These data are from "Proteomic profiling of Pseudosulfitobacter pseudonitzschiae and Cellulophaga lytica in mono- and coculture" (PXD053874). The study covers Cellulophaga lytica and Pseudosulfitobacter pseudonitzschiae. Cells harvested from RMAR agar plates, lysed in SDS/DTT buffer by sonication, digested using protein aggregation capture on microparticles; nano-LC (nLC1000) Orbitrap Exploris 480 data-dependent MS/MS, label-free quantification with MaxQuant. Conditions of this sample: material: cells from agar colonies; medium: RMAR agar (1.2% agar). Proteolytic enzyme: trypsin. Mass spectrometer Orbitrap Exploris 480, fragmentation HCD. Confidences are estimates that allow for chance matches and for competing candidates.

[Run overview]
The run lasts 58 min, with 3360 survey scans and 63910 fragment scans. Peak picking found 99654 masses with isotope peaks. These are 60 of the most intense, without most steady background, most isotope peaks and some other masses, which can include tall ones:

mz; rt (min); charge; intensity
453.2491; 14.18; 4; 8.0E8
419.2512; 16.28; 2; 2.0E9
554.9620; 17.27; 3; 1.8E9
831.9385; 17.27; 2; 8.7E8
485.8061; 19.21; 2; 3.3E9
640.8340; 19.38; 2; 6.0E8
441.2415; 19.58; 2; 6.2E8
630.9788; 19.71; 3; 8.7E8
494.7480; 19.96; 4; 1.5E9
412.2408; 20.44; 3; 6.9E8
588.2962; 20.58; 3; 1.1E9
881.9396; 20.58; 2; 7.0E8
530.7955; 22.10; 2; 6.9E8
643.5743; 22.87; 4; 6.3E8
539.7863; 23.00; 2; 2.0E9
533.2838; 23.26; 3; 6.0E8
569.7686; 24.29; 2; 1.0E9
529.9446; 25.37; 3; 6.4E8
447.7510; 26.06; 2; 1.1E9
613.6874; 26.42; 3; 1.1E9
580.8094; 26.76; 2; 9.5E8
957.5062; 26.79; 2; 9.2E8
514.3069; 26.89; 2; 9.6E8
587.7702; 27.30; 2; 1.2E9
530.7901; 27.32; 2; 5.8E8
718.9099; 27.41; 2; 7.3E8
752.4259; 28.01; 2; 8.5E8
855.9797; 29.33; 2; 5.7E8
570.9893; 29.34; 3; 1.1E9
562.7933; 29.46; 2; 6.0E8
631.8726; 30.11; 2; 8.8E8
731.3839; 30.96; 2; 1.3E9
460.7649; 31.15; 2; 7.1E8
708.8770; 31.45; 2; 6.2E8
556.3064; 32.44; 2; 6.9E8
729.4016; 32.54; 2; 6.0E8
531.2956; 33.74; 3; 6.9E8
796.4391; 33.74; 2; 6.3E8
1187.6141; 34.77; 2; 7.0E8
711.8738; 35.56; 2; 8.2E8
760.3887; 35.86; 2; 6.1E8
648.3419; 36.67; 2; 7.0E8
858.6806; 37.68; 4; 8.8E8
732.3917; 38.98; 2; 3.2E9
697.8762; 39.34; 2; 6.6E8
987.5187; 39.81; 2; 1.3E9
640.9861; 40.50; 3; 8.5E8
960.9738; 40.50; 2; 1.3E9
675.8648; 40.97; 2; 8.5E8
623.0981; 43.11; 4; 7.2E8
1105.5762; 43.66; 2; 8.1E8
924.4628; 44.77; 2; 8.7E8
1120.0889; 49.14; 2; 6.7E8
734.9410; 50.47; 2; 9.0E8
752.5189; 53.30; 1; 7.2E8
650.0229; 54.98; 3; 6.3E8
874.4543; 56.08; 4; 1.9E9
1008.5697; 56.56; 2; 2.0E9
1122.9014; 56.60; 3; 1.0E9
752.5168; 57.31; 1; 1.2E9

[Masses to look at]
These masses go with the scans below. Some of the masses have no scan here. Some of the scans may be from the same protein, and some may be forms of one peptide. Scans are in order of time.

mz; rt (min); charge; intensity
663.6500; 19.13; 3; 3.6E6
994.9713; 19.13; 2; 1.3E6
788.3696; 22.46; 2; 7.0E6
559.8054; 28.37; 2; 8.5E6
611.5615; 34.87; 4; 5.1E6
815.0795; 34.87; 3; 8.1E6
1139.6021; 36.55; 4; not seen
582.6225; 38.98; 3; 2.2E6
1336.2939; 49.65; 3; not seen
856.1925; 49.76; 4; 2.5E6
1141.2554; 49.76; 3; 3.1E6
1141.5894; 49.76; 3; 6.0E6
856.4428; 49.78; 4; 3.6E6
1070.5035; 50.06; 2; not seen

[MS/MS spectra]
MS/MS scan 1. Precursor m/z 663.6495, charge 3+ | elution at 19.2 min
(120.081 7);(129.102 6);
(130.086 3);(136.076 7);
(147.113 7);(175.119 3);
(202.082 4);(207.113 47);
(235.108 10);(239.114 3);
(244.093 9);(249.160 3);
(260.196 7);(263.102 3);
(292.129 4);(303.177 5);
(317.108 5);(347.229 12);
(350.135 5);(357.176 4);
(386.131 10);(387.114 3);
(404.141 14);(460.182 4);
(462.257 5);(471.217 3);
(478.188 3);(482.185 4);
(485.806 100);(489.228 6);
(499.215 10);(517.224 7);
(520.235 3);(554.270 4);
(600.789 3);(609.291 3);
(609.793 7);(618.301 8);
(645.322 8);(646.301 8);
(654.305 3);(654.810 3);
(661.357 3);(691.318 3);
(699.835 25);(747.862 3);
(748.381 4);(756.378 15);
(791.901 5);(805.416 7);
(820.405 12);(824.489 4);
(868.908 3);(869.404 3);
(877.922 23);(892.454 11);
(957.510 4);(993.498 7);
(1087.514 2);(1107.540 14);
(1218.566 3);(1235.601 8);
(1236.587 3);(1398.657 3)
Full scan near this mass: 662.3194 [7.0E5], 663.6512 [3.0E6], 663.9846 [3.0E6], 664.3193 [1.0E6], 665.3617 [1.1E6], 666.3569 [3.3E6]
Proposed sequence: SFDGALYQNTSGSTKEQR (confidence 99%)
Marked peaks:
(120.081 7) = imm(F);(129.102 6) = ?;
(130.086 3) = ?;(136.076 7) = imm(Y);
(147.113 7) = ?;(175.119 3) = y1;
(202.082 4) = ?;(207.113 47) = a2;
(235.108 10) = b2;(239.114 3) = ?;
(244.093 9) = internal DGA;(249.160 3) = ?;
(260.196 7) = ?;(263.102 3) = internal FD;
(292.129 4) = internal YQ;(303.177 5) = y2;
(317.108 5) = ?;(347.229 12) = ?;
(350.135 5) = b3;(357.176 4) = internal DGAL;
(386.131 10) = ?;(387.114 3) = ?;
(404.141 14) = ?;(460.182 4) = b5-18;
(462.257 5) = ?;(471.217 3) = ?;
(478.188 3) = b5;(482.185 4) = ?;
(485.806 100) = ?;(489.228 6) = ?;
(499.215 10) = ?;(517.224 7) = ?;
(520.235 3) = ?;(554.270 4) = y10^2+;
(600.789 3) = ?;(609.291 3) = y11-18^2+;
(609.793 7) = y11-17^2+;(618.301 8) = y11^2+;
(645.322 8) = ?;(646.301 8) = ?;
(654.305 3) = ?;(654.810 3) = ?;
(661.357 3) = y5;(691.318 3) = y12-17^2+;
(699.835 25) = y12^2+;(747.862 3) = y13-17^2+;
(748.381 4) = ?;(756.378 15) = y13^2+;
(791.901 5) = y14^2+;(805.416 7) = y7;
(820.405 12) = y15^2+;(824.489 4) = ?;
(868.908 3) = y16-18^2+;(869.404 3) = y16-17^2+;
(877.922 23) = y16^2+;(892.454 11) = y8;
(957.510 4) = ?;(993.498 7) = y9;
(1087.514 2) = ?;(1107.540 14) = y10;
(1218.566 3) = y11-17;(1235.601 8) = y11;
(1236.587 3) = ?;(1398.657 3) = y12

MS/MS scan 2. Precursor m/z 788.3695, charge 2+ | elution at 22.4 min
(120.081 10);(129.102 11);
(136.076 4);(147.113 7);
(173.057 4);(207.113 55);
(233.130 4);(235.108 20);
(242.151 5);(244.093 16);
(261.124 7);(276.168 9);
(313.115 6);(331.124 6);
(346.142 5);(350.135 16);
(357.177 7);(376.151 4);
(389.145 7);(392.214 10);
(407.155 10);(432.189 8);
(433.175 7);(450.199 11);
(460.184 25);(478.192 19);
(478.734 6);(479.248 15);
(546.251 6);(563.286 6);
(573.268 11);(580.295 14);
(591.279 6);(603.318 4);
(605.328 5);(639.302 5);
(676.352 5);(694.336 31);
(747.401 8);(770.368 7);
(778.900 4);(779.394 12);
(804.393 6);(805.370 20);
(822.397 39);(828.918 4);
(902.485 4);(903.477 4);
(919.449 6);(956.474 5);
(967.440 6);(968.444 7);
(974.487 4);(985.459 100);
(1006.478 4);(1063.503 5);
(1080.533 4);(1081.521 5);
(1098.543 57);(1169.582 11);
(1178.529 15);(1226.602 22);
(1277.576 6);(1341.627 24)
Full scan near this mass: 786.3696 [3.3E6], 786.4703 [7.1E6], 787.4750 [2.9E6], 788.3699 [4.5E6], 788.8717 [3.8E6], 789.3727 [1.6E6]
Against scan 1, this peptide measures about 413.20 Da lighter. Recurring here: scan 1's b2, b3 and b5. Shifted by that mass: scan 1's y7 to 392.214 (y4 here), y8 to 479.248 (y5 here), y9 to 580.295 (y6 here), y10 to 694.336 (y7 here), y11 to 822.397 (y8 here).
Proposed sequence: SFDGALYQNTSGSTK (confidence 99%)
Marked peaks:
(120.081 10) = imm(F);(129.102 11) = y1-18;
(136.076 4) = imm(Y);(147.113 7) = y1;
(173.057 4) = internal DG;(207.113 55) = a2;
(233.130 4) = ?;(235.108 20) = b2;
(242.151 5) = internal GAL;(244.093 16) = internal DGA;
(261.124 7) = ?;(276.168 9) = ?;
(313.115 6) = ?;(331.124 6) = ?;
(346.142 5) = ?;(350.135 16) = b3;
(357.177 7) = internal DGAL;(376.151 4) = ?;
(389.145 7) = b4-18;(392.214 10) = y4;
(407.155 10) = b4;(432.189 8) = ?;
(433.175 7) = ?;(450.199 11) = a5;
(460.184 25) = b5-18;(478.192 19) = b5;
(478.734 6) = ?;(479.248 15) = y5;
(546.251 6) = ?;(563.286 6) = a6;
(573.268 11) = b6-18;(580.295 14) = y6;
(591.279 6) = b6;(603.318 4) = ?;
(605.328 5) = ?;(639.302 5) = ?;
(676.352 5) = ?;(694.336 31) = y7;
(747.401 8) = ?;(770.368 7) = ?;
(778.900 4) = ?;(779.394 12) = ?;
(804.393 6) = y8-18;(805.370 20) = y8-17;
(822.397 39) = y8;(828.918 4) = ?;
(902.485 4) = ?;(903.477 4) = ?;
(919.449 6) = ?;(956.474 5) = ?;
(967.440 6) = y9-18;(968.444 7) = y9-18 iso1;
(974.487 4) = ?;(985.459 100) = y9;
(1006.478 4) = ?;(1063.503 5) = ?;
(1080.533 4) = y10-18;(1081.521 5) = y10-17;
(1098.543 57) = y10;(1169.582 11) = y11;
(1178.529 15) = ?;(1226.602 22) = y12;
(1277.576 6) = ?;(1341.627 24) = y13
Likely interfering peptide: VSIDKDNTTIVNGSGDAATIDTR, 3+, precursor 788.40. Ions: 276.168 -> y2, 605.328 -> y5, 747.401 -> y7, 919.449 -> y9, 1006.478 -> y10, 1063.503 -> y11

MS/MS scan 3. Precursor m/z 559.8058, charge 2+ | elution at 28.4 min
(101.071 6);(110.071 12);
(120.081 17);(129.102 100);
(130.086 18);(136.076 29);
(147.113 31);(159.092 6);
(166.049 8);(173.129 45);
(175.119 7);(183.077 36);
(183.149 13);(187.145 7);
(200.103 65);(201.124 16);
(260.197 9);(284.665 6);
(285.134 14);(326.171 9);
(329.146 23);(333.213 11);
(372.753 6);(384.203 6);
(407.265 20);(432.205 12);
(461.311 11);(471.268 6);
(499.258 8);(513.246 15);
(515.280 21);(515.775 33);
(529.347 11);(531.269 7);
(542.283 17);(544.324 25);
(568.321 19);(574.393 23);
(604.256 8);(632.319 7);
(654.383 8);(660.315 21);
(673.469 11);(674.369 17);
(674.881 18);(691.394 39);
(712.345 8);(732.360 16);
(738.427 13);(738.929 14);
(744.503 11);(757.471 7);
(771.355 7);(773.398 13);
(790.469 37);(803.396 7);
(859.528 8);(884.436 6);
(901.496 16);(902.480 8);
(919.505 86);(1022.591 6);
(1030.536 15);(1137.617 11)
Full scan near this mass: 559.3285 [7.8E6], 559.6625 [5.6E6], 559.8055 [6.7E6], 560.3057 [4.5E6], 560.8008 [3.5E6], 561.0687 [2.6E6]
Proposed sequence: AQEVFHFLK (confidence 99%)
Marked peaks:
(101.071 6) = imm(Q);(110.071 12) = imm(H);
(120.081 17) = imm(F);(129.102 100) = y1-18;
(130.086 18) = y1-17;(136.076 29) = ?;
(147.113 31) = y1;(159.092 6) = ?;
(166.049 8) = ?;(173.129 45) = ?;
(175.119 7) = ?;(183.077 36) = b2-17;
(183.149 13) = ?;(187.145 7) = ?;
(200.103 65) = b2;(201.124 16) = ?;
(260.197 9) = y2;(284.665 6) = ?;
(285.134 14) = internal FH;(326.171 9) = ?;
(329.146 23) = b3;(333.213 11) = ?;
(372.753 6) = ?;(384.203 6) = internal VFH;
(407.265 20) = y3;(432.205 12) = internal FHF;
(461.311 11) = ?;(471.268 6) = ?;
(499.258 8) = ?;(513.246 15) = internal EVFH;
(515.280 21) = y8-18^2+;(515.775 33) = y8-17^2+;
(529.347 11) = ?;(531.269 7) = internal VFHF;
(542.283 17) = ?;(544.324 25) = y4;
(568.321 19) = ?;(574.393 23) = ?;
(604.256 8) = ?;(632.319 7) = ?;
(654.383 8) = ?;(660.315 21) = ?;
(673.469 11) = ?;(674.369 17) = y5-17;
(674.881 18) = ?;(691.394 39) = y5;
(712.345 8) = b6;(732.360 16) = ?;
(738.427 13) = ?;(738.929 14) = ?;
(744.503 11) = ?;(757.471 7) = ?;
(771.355 7) = ?;(773.398 13) = ?;
(790.469 37) = y6;(803.396 7) = ?;
(859.528 8) = ?;(884.436 6) = ?;
(901.496 16) = y7-18;(902.480 8) = y7-17;
(919.505 86) = y7;(1022.591 6) = ?;
(1030.536 15) = y8-17;(1137.617 11) = ?

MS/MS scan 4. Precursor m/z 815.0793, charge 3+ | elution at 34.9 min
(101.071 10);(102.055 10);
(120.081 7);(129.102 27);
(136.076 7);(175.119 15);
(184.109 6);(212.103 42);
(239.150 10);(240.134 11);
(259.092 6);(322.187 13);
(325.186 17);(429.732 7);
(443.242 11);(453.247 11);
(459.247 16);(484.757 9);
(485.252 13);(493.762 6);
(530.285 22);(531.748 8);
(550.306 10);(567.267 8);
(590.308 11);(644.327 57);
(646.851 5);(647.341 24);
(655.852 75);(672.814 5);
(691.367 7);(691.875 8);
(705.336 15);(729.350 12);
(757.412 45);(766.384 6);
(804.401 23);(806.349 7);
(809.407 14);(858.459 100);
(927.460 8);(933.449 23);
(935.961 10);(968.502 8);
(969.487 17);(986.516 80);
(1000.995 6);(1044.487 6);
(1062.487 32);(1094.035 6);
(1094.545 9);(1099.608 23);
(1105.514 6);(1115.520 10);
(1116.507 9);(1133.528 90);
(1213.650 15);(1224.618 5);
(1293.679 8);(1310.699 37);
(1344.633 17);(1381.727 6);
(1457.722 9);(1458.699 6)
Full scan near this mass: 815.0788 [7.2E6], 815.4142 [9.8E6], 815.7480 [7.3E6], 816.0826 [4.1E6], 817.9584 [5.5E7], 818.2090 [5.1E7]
Proposed sequence: KQWFDVEEAPNLQTINAHFR (confidence 99%)
Marked peaks:
(101.071 10) = imm(Q);(102.055 10) = imm(E);
(120.081 7) = imm(F);(129.102 27) = ?;
(136.076 7) = ?;(175.119 15) = y1;
(184.109 6) = internal PN-28;(212.103 42) = internal PN;
(239.150 10) = b2-18;(240.134 11) = b2-17;
(259.092 6) = internal EE;(322.187 13) = y2;
(325.186 17) = internal PNL;(429.732 7) = y7^2+;
(443.242 11) = b3;(453.247 11) = internal PNLQ;
(459.247 16) = y3;(484.757 9) = y8-18^2+;
(485.252 13) = y8-17^2+;(493.762 6) = y8^2+;
(530.285 22) = y4;(531.748 8) = b8^2+;
(550.306 10) = y9^2+;(567.267 8) = b9^2+;
(590.308 11) = b4;(644.327 57) = y5;
(646.851 5) = y11-18^2+;(647.341 24) = y11-17^2+;
(655.852 75) = y11^2+;(672.814 5) = b11^2+;
(691.367 7) = y12^2+;(691.875 8) = y12^2+ iso1;
(705.336 15) = b5;(729.350 12) = b12^2+;
(757.412 45) = y6;(766.384 6) = ?;
(804.401 23) = b6;(806.349 7) = ?;
(809.407 14) = p-17^3+;(858.459 100) = y7;
(927.460 8) = y16^2+;(933.449 23) = b7;
(935.961 10) = ?;(968.502 8) = y8-18;
(969.487 17) = y8-17;(986.516 80) = y8;
(1000.995 6) = y17^2+;(1044.487 6) = b8-18;
(1062.487 32) = b8;(1094.035 6) = y18^2+;
(1094.545 9) = y18^2+ iso1;(1099.608 23) = y9;
(1105.514 6) = ?;(1115.520 10) = b9-18;
(1116.507 9) = b9-17;(1133.528 90) = b9;
(1213.650 15) = y10;(1224.618 5) = ?;
(1293.679 8) = y11-17;(1310.699 37) = y11;
(1344.633 17) = b11;(1381.727 6) = y12;
(1457.722 9) = ?;(1458.699 6) = ?

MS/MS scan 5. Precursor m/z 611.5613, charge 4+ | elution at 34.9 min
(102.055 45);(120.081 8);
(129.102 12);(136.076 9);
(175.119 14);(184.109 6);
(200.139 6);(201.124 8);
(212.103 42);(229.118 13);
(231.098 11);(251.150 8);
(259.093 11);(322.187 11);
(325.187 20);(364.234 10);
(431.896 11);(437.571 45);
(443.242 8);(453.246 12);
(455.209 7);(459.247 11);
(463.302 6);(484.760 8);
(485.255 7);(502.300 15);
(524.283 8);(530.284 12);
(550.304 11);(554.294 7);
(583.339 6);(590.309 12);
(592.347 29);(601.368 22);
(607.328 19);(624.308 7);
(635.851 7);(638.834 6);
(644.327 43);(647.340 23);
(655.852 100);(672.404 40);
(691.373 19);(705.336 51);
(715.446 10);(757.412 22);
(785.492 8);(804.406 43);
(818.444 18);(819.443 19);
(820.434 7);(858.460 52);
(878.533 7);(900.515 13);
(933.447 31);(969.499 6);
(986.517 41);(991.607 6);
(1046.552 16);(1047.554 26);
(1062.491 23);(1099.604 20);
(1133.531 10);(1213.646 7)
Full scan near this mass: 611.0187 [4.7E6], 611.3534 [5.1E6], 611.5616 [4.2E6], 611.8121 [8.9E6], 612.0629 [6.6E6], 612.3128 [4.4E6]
The same neutral mass as scan 4, in a different charge state and at about the same time. Recurring here: that scan's y6, y7, y8, y9, y9^2+, y10, y11^2+ and y12^2+.
Proposed sequence: KQWFDVEEAPNLQTINAHFR (confidence 99%)
Marked peaks:
(102.055 45) = imm(E);(120.081 8) = b2-18^2+;
(129.102 12) = ?;(136.076 9) = ?;
(175.119 14) = y1;(184.109 6) = internal PN-28;
(200.139 6) = ?;(201.124 8) = internal VE-28;
(212.103 42) = internal PN;(229.118 13) = internal VE;
(231.098 11) = internal EE-28;(251.150 8) = ?;
(259.093 11) = internal EE;(322.187 11) = y2;
(325.187 20) = internal PNL;(364.234 10) = ?;
(431.896 11) = ?;(437.571 45) = y11^3+;
(443.242 8) = b3;(453.246 12) = internal PNLQ;
(455.209 7) = ?;(459.247 11) = y3;
(463.302 6) = ?;(484.760 8) = y8-18^2+;
(485.255 7) = y8-17^2+;(502.300 15) = ?;
(524.283 8) = ?;(530.284 12) = y4;
(550.304 11) = y9^2+;(554.294 7) = internal PNLQT;
(583.339 6) = ?;(590.309 12) = b4;
(592.347 29) = ?;(601.368 22) = ?;
(607.328 19) = y10^2+;(624.308 7) = ?;
(635.851 7) = ?;(638.834 6) = ?;
(644.327 43) = y5;(647.340 23) = y11-17^2+;
(655.852 100) = y11^2+;(672.404 40) = ?;
(691.373 19) = y12^2+;(705.336 51) = b5;
(715.446 10) = ?;(757.412 22) = y6;
(785.492 8) = ?;(804.406 43) = b6;
(818.444 18) = ?;(819.443 19) = ?;
(820.434 7) = ?;(858.460 52) = y7;
(878.533 7) = ?;(900.515 13) = ?;
(933.447 31) = b7;(969.499 6) = y8-17;
(986.517 41) = y8;(991.607 6) = ?;
(1046.552 16) = ?;(1047.554 26) = ?;
(1062.491 23) = b8;(1099.604 20) = y9;
(1133.531 10) = b9;(1213.646 7) = y10

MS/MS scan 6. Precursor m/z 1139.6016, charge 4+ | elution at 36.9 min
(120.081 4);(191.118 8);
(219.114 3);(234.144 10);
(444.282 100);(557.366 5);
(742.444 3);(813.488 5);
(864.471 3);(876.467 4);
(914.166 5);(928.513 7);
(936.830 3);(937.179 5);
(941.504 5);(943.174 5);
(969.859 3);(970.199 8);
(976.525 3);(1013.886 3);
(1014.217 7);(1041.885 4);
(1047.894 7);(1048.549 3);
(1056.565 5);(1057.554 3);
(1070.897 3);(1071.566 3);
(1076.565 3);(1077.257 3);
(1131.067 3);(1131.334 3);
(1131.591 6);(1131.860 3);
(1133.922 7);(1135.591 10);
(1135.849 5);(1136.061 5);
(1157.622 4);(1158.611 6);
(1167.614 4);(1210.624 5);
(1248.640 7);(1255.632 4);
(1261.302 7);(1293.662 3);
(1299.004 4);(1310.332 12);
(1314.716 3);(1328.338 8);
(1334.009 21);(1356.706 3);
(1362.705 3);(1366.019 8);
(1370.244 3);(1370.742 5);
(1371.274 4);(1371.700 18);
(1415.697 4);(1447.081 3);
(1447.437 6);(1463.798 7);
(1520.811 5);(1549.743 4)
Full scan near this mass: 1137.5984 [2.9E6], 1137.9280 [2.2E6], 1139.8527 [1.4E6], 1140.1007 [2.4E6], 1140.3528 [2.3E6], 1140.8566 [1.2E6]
Proposed sequence: unidentified

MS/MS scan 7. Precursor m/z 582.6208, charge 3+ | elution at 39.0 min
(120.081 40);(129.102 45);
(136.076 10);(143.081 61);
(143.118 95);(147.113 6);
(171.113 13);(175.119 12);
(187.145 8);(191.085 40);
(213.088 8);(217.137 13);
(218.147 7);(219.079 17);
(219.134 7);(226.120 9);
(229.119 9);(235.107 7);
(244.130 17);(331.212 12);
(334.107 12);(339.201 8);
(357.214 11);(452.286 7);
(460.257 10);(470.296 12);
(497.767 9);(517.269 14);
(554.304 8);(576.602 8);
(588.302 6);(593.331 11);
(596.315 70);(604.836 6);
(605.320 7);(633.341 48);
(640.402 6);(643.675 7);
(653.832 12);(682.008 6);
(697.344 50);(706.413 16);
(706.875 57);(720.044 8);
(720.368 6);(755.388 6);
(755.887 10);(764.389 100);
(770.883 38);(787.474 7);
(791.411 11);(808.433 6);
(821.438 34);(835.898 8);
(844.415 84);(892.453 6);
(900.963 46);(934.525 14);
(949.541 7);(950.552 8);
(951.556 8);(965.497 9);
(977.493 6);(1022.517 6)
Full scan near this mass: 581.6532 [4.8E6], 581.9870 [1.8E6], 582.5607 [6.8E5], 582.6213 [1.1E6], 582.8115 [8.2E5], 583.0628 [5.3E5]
Proposed sequence: SMDFGTLWGGISYRR (confidence 99%)
Marked peaks:
(120.081 40) = imm(F);(129.102 45) = ?;
(136.076 10) = imm(Y);(143.081 61) = ?;
(143.118 95) = ?;(147.113 6) = ?;
(171.113 13) = ?;(175.119 12) = y1;
(187.145 8) = ?;(191.085 40) = a2;
(213.088 8) = ?;(217.137 13) = ?;
(218.147 7) = ?;(219.079 17) = b2;
(219.134 7) = ?;(226.120 9) = ?;
(229.119 9) = ?;(235.107 7) = ?;
(244.130 17) = ?;(331.212 12) = ?;
(334.107 12) = b3;(339.201 8) = ?;
(357.214 11) = ?;(452.286 7) = ?;
(460.257 10) = ?;(470.296 12) = ?;
(497.767 9) = y8^2+;(517.269 14) = ?;
(554.304 8) = y9^2+;(576.602 8) = ?;
(588.302 6) = ?;(593.331 11) = ?;
(596.315 70) = y10-17^2+;(604.836 6) = y10^2+;
(605.320 7) = ?;(633.341 48) = y11^2+;
(640.402 6) = ?;(643.675 7) = ?;
(653.832 12) = ?;(682.008 6) = ?;
(697.344 50) = ?;(706.413 16) = ?;
(706.875 57) = y12^2+;(720.044 8) = ?;
(720.368 6) = ?;(755.388 6) = y13-18^2+;
(755.887 10) = y13-18^2+ iso1;(764.389 100) = y13^2+;
(770.883 38) = ?;(787.474 7) = ?;
(791.411 11) = y7-17;(808.433 6) = ?;
(821.438 34) = ?;(835.898 8) = ?;
(844.415 84) = ?;(892.453 6) = ?;
(900.963 46) = ?;(934.525 14) = ?;
(949.541 7) = ?;(950.552 8) = ?;
(951.556 8) = ?;(965.497 9) = ?;
(977.493 6) = y8-17;(1022.517 6) = ?
Likely interfering peptide: GIIDKLFFSDQRYNLGEVGR, 4+, precursor 582.56. Ions: 171.113 -> b2, 331.212 -> y3, 517.269 -> y5, 640.402 -> b6, 787.474 -> b7

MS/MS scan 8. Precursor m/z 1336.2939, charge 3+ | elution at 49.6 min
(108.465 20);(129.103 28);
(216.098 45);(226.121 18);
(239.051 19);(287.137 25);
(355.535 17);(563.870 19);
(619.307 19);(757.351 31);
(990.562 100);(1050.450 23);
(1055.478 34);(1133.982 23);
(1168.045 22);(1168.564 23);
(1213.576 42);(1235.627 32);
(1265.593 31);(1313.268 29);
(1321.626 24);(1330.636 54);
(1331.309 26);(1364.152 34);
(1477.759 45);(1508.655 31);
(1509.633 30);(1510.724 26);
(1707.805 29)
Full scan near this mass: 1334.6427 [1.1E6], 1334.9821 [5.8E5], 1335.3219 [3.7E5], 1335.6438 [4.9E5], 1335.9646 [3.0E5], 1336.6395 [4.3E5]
Proposed sequence: none found

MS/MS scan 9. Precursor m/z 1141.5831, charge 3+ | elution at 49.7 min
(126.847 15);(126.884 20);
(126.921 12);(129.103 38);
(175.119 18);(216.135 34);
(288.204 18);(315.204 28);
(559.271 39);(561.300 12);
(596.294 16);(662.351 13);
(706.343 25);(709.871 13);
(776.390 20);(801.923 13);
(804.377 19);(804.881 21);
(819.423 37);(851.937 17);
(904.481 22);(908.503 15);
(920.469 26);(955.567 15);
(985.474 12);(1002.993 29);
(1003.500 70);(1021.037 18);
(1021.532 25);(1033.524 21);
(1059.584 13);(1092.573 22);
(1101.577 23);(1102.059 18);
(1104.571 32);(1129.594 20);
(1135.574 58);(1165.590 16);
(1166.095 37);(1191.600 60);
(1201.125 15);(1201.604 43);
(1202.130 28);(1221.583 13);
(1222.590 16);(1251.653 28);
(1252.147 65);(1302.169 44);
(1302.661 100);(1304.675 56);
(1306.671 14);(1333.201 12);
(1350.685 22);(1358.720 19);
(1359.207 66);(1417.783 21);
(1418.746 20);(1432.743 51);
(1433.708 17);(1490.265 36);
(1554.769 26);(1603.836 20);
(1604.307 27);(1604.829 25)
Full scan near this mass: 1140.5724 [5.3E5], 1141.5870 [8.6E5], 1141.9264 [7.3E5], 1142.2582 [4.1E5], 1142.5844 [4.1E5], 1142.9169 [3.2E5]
Proposed sequence: SKVEDFLTTAEEQEIVN(+0.98)AIISAEKNTSGEIR (confidence 65%)
Marked peaks:
(126.847 15) = ?;(126.884 20) = ?;
(126.921 12) = ?;(129.103 38) = ?;
(175.119 18) = y1;(216.135 34) = b2;
(288.204 18) = y2;(315.204 28) = b3;
(559.271 39) = b5;(561.300 12) = y5;
(596.294 16) = y11^2+;(662.351 13) = y6;
(706.343 25) = b6;(709.871 13) = ?;
(776.390 20) = y7;(801.923 13) = ?;
(804.377 19) = b14^2+;(804.881 21) = b14^2+ iso1;
(819.423 37) = b7;(851.937 17) = y16^2+;
(904.481 22) = y8;(908.503 15) = y17^2+;
(920.469 26) = b8;(955.567 15) = ?;
(985.474 12) = ?;(1002.993 29) = ?;
(1003.500 70) = b18^2+;(1021.037 18) = ?;
(1021.532 25) = b9;(1033.524 21) = y9;
(1059.584 13) = ?;(1092.573 22) = b10;
(1101.577 23) = y20^2+;(1102.059 18) = ?;
(1104.571 32) = y10;(1129.594 20) = ?;
(1135.574 58) = p-18^3+;(1165.590 16) = ?;
(1166.095 37) = y21^2+;(1191.600 60) = y11;
(1201.125 15) = ?;(1201.604 43) = y22^2+;
(1202.130 28) = ?;(1221.583 13) = b11;
(1222.590 16) = b11 iso1;(1251.653 28) = ?;
(1252.147 65) = y23^2+;(1302.169 44) = ?;
(1302.661 100) = y24^2+;(1304.675 56) = y12;
(1306.671 14) = ?;(1333.201 12) = ?;
(1350.685 22) = y25-17^2+;(1358.720 19) = ?;
(1359.207 66) = y25^2+;(1417.783 21) = y13;
(1418.746 20) = ?;(1432.743 51) = y26^2+;
(1433.708 17) = ?;(1490.265 36) = y27^2+;
(1554.769 26) = y28^2+;(1603.836 20) = y15;
(1604.307 27) = y29^2+;(1604.829 25) = y15 iso1

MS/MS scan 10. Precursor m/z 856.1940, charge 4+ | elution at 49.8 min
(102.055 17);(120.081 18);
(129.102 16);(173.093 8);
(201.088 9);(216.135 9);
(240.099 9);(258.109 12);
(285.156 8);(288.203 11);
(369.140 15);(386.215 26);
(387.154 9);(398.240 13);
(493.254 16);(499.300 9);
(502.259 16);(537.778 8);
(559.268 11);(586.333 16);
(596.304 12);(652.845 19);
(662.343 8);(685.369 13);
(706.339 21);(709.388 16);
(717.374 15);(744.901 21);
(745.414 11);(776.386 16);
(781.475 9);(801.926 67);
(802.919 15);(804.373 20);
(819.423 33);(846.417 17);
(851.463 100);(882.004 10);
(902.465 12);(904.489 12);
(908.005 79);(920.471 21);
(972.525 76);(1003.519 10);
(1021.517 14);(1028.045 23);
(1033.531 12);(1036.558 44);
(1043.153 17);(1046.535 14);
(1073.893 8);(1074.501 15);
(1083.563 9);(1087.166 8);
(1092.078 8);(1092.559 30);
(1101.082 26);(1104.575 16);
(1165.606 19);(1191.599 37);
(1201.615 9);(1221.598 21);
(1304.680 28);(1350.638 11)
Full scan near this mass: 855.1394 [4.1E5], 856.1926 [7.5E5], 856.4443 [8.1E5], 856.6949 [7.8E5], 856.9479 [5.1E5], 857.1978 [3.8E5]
Proposed sequence: SKVEDFLTTAEEQEIVNAIISAEKNTSGEIR (confidence 99%)
Marked peaks:
(102.055 17) = imm(E);(120.081 18) = imm(F);
(129.102 16) = ?;(173.093 8) = internal TA;
(201.088 9) = internal AE;(216.135 9) = b2;
(240.099 9) = internal EQ-18;(258.109 12) = internal EQ;
(285.156 8) = internal VNA;(288.203 11) = y2;
(369.140 15) = internal EEQ-18;(386.215 26) = ?;
(387.154 9) = internal EEQ;(398.240 13) = internal IVNA;
(493.254 16) = ?;(499.300 9) = ?;
(502.259 16) = b9-18^2+;(537.778 8) = b10-18^2+;
(559.268 11) = b5;(586.333 16) = ?;
(596.304 12) = y11^2+;(652.845 19) = y12^2+;
(662.343 8) = y6;(685.369 13) = ?;
(706.339 21) = b6;(709.388 16) = y13^2+;
(717.374 15) = ?;(744.901 21) = y14^2+;
(745.414 11) = ?;(776.386 16) = y7;
(781.475 9) = ?;(801.926 67) = y15^2+;
(802.919 15) = ?;(804.373 20) = b14^2+;
(819.423 33) = b7;(846.417 17) = ?;
(851.463 100) = y16^2+;(882.004 10) = ?;
(902.465 12) = b8-18;(904.489 12) = y8;
(908.005 79) = y17^2+;(920.471 21) = b8;
(972.525 76) = y18^2+;(1003.519 10) = b9-18;
(1021.517 14) = b9;(1028.045 23) = y19-17^2+;
(1033.531 12) = y9;(1036.558 44) = y19^2+;
(1043.153 17) = ?;(1046.535 14) = ?;
(1073.893 8) = ?;(1074.501 15) = ?;
(1083.563 9) = ?;(1087.166 8) = ?;
(1092.078 8) = y20-18^2+;(1092.559 30) = b10;
(1101.082 26) = y20^2+;(1104.575 16) = y10;
(1165.606 19) = y21^2+;(1191.599 37) = y11;
(1201.615 9) = ?;(1221.598 21) = b11;
(1304.680 28) = y12;(1350.638 11) = b12

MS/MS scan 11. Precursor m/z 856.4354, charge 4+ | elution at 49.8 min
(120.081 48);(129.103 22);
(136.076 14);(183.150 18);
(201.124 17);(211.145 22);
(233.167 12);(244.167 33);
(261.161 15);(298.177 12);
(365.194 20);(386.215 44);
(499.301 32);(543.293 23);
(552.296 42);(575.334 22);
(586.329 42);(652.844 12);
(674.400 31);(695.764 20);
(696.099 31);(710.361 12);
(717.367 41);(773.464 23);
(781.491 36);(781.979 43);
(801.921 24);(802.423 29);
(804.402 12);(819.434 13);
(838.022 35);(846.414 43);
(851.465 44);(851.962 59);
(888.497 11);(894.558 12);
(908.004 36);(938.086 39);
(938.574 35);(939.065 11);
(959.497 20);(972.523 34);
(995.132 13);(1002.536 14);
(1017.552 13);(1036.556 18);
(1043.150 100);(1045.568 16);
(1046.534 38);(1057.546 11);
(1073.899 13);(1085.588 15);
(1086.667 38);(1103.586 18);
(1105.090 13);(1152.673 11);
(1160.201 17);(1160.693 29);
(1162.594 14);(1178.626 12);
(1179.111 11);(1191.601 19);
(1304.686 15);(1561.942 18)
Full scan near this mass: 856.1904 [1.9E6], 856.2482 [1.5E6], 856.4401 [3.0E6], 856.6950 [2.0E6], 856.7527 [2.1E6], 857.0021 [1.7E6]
Proposed sequence: SKVEDFLTTAEEQEIVNAIISAEKNTSGEIR at M+1 (confidence 65%); alternatively SKVEDFLTTAEEQ(+0.98)EIVNAIISAEKNTSGEIR (confidence 25%)
Marked peaks under the best match:
(120.081 48) = imm(F);(129.103 22) = ?;
(136.076 14) = ?;(183.150 18) = ?;
(201.124 17) = ?;(211.145 22) = ?;
(233.167 12) = ?;(244.167 33) = ?;
(261.161 15) = ?;(298.177 12) = b3-17;
(365.194 20) = ?;(386.215 44) = ?;
(499.301 32) = ?;(543.293 23) = y5-18;
(552.296 42) = ?;(575.334 22) = ?;
(586.329 42) = ?;(652.844 12) = y12^2+;
(674.400 31) = ?;(695.764 20) = ?;
(696.099 31) = ?;(710.361 12) = ?;
(717.367 41) = ?;(773.464 23) = ?;
(781.491 36) = ?;(781.979 43) = ?;
(801.921 24) = y15^2+;(802.423 29) = y15^2+ iso1;
(804.402 12) = ?;(819.434 13) = b7;
(838.022 35) = ?;(846.414 43) = ?;
(851.465 44) = y16^2+;(851.962 59) = y16^2+ iso1;
(888.497 11) = ?;(894.558 12) = ?;
(908.004 36) = y17^2+;(938.086 39) = ?;
(938.574 35) = ?;(939.065 11) = ?;
(959.497 20) = ?;(972.523 34) = y18^2+;
(995.132 13) = ?;(1002.536 14) = ?;
(1017.552 13) = ?;(1036.556 18) = y19^2+;
(1043.150 100) = ?;(1045.568 16) = ?;
(1046.534 38) = ?;(1057.546 11) = ?;
(1073.899 13) = ?;(1085.588 15) = ?;
(1086.667 38) = ?;(1103.586 18) = ?;
(1105.090 13) = ?;(1152.673 11) = ?;
(1160.201 17) = ?;(1160.693 29) = ?;
(1162.594 14) = ?;(1178.626 12) = ?;
(1179.111 11) = ?;(1191.601 19) = y11;
(1304.686 15) = y12;(1561.942 18) = ?

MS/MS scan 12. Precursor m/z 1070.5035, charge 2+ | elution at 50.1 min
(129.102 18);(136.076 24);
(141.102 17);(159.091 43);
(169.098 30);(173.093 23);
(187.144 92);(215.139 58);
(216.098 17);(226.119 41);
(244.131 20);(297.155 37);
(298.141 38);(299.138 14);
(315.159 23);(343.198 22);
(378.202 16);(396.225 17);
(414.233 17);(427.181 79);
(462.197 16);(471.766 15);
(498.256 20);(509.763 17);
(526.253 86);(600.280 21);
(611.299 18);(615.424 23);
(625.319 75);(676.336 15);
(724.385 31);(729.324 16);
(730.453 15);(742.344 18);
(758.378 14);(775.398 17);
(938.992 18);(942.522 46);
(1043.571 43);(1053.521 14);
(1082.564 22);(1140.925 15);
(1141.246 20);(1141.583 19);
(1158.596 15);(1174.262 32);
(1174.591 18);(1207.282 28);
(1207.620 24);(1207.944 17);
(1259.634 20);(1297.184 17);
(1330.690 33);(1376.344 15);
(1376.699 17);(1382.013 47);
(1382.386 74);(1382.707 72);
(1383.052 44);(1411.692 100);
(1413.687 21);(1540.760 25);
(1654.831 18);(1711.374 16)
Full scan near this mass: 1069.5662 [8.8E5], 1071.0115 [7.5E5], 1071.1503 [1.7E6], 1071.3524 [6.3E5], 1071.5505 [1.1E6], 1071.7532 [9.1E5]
Proposed sequence: GDWQLEPSLMLQMTDFTK (confidence 60%)
Marked peaks:
(129.102 18) = y1-18;(136.076 24) = ?;
(141.102 17) = ?;(159.091 43) = imm(W);
(169.098 30) = ?;(173.093 23) = ?;
(187.144 92) = ?;(215.139 58) = ?;
(216.098 17) = ?;(226.119 41) = ?;
(244.131 20) = ?;(297.155 37) = ?;
(298.141 38) = ?;(299.138 14) = ?;
(315.159 23) = ?;(343.198 22) = ?;
(378.202 16) = y3-17;(396.225 17) = ?;
(414.233 17) = ?;(427.181 79) = ?;
(462.197 16) = ?;(471.766 15) = ?;
(498.256 20) = ?;(509.763 17) = ?;
(526.253 86) = ?;(600.280 21) = b5;
(611.299 18) = y5;(615.424 23) = ?;
(625.319 75) = ?;(676.336 15) = ?;
(724.385 31) = ?;(729.324 16) = b6;
(730.453 15) = ?;(742.344 18) = y6;
(758.378 14) = ?;(775.398 17) = ?;
(938.992 18) = ?;(942.522 46) = ?;
(1043.571 43) = ?;(1053.521 14) = ?;
(1082.564 22) = ?;(1140.925 15) = ?;
(1141.246 20) = ?;(1141.583 19) = ?;
(1158.596 15) = ?;(1174.262 32) = ?;
(1174.591 18) = ?;(1207.282 28) = ?;
(1207.620 24) = ?;(1207.944 17) = ?;
(1259.634 20) = ?;(1297.184 17) = ?;
(1330.690 33) = ?;(1376.344 15) = ?;
(1376.699 17) = ?;(1382.013 47) = ?;
(1382.386 74) = ?;(1382.707 72) = ?;
(1383.052 44) = ?;(1411.692 100) = y12;
(1413.687 21) = ?;(1540.760 25) = y13;
(1654.831 18) = ?;(1711.374 16) = ?

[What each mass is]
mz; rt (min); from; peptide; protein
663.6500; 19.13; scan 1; SFDGALYQNTSGSTKEQR; Putative membrane protein (F0RCM5)
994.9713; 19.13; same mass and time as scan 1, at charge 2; SFDGALYQNTSGSTKEQR; Putative membrane protein (F0RCM5)
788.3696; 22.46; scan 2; SFDGALYQNTSGSTK; Putative membrane protein (F0RCM5)
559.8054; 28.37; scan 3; AQEVFHFLK; TPM domain-containing protein (F0RBR5)
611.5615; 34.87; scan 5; KQWFDVEEAPNLQTINAHFR; Putative membrane protein (F0RCM5)
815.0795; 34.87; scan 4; KQWFDVEEAPNLQTINAHFR; Putative membrane protein (F0RCM5)
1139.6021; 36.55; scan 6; unassigned; -
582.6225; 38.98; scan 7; SMDFGTLWGGISYRR; Putative membrane protein (F0RCM5)
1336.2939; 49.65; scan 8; unassigned; -
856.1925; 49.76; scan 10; SKVEDFLTTAEEQEIVNAIISAEKNTSGEIR; TPM domain-containing protein (F0RBR5)
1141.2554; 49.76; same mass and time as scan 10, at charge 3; SKVEDFLTTAEEQEIVNAIISAEKNTSGEIR; TPM domain-containing protein (F0RBR5)
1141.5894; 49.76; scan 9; SKVEDFLTTAEEQEIVN(+0.98)AIISAEKNTSGEIR (uncertain); TPM domain-containing protein (F0RBR5), if the peptide is right
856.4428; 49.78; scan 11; SKVEDFLTTAEEQEIVNAIISAEKNTSGEIR at M+1 (uncertain); TPM domain-containing protein (F0RBR5)
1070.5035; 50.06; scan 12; GDWQLEPSLMLQMTDFTK (uncertain); Putative membrane protein (F0RCM5), if the peptide is right

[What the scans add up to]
- Scans 1, 2, 4, 5 and 7: 4 peptides of Putative membrane protein (Celly_1899, F0RCM5). These scans cover residues 58-77 and 248-280 of its 341 residues. Scan 12 may belong here too.
- Scans 3, 10 and 11: 2 peptides of TPM domain-containing protein (Celly_0697, F0RBR5). These scans cover residues 2-32 and 47-55 of its 145 residues. Scan 9 may belong here too.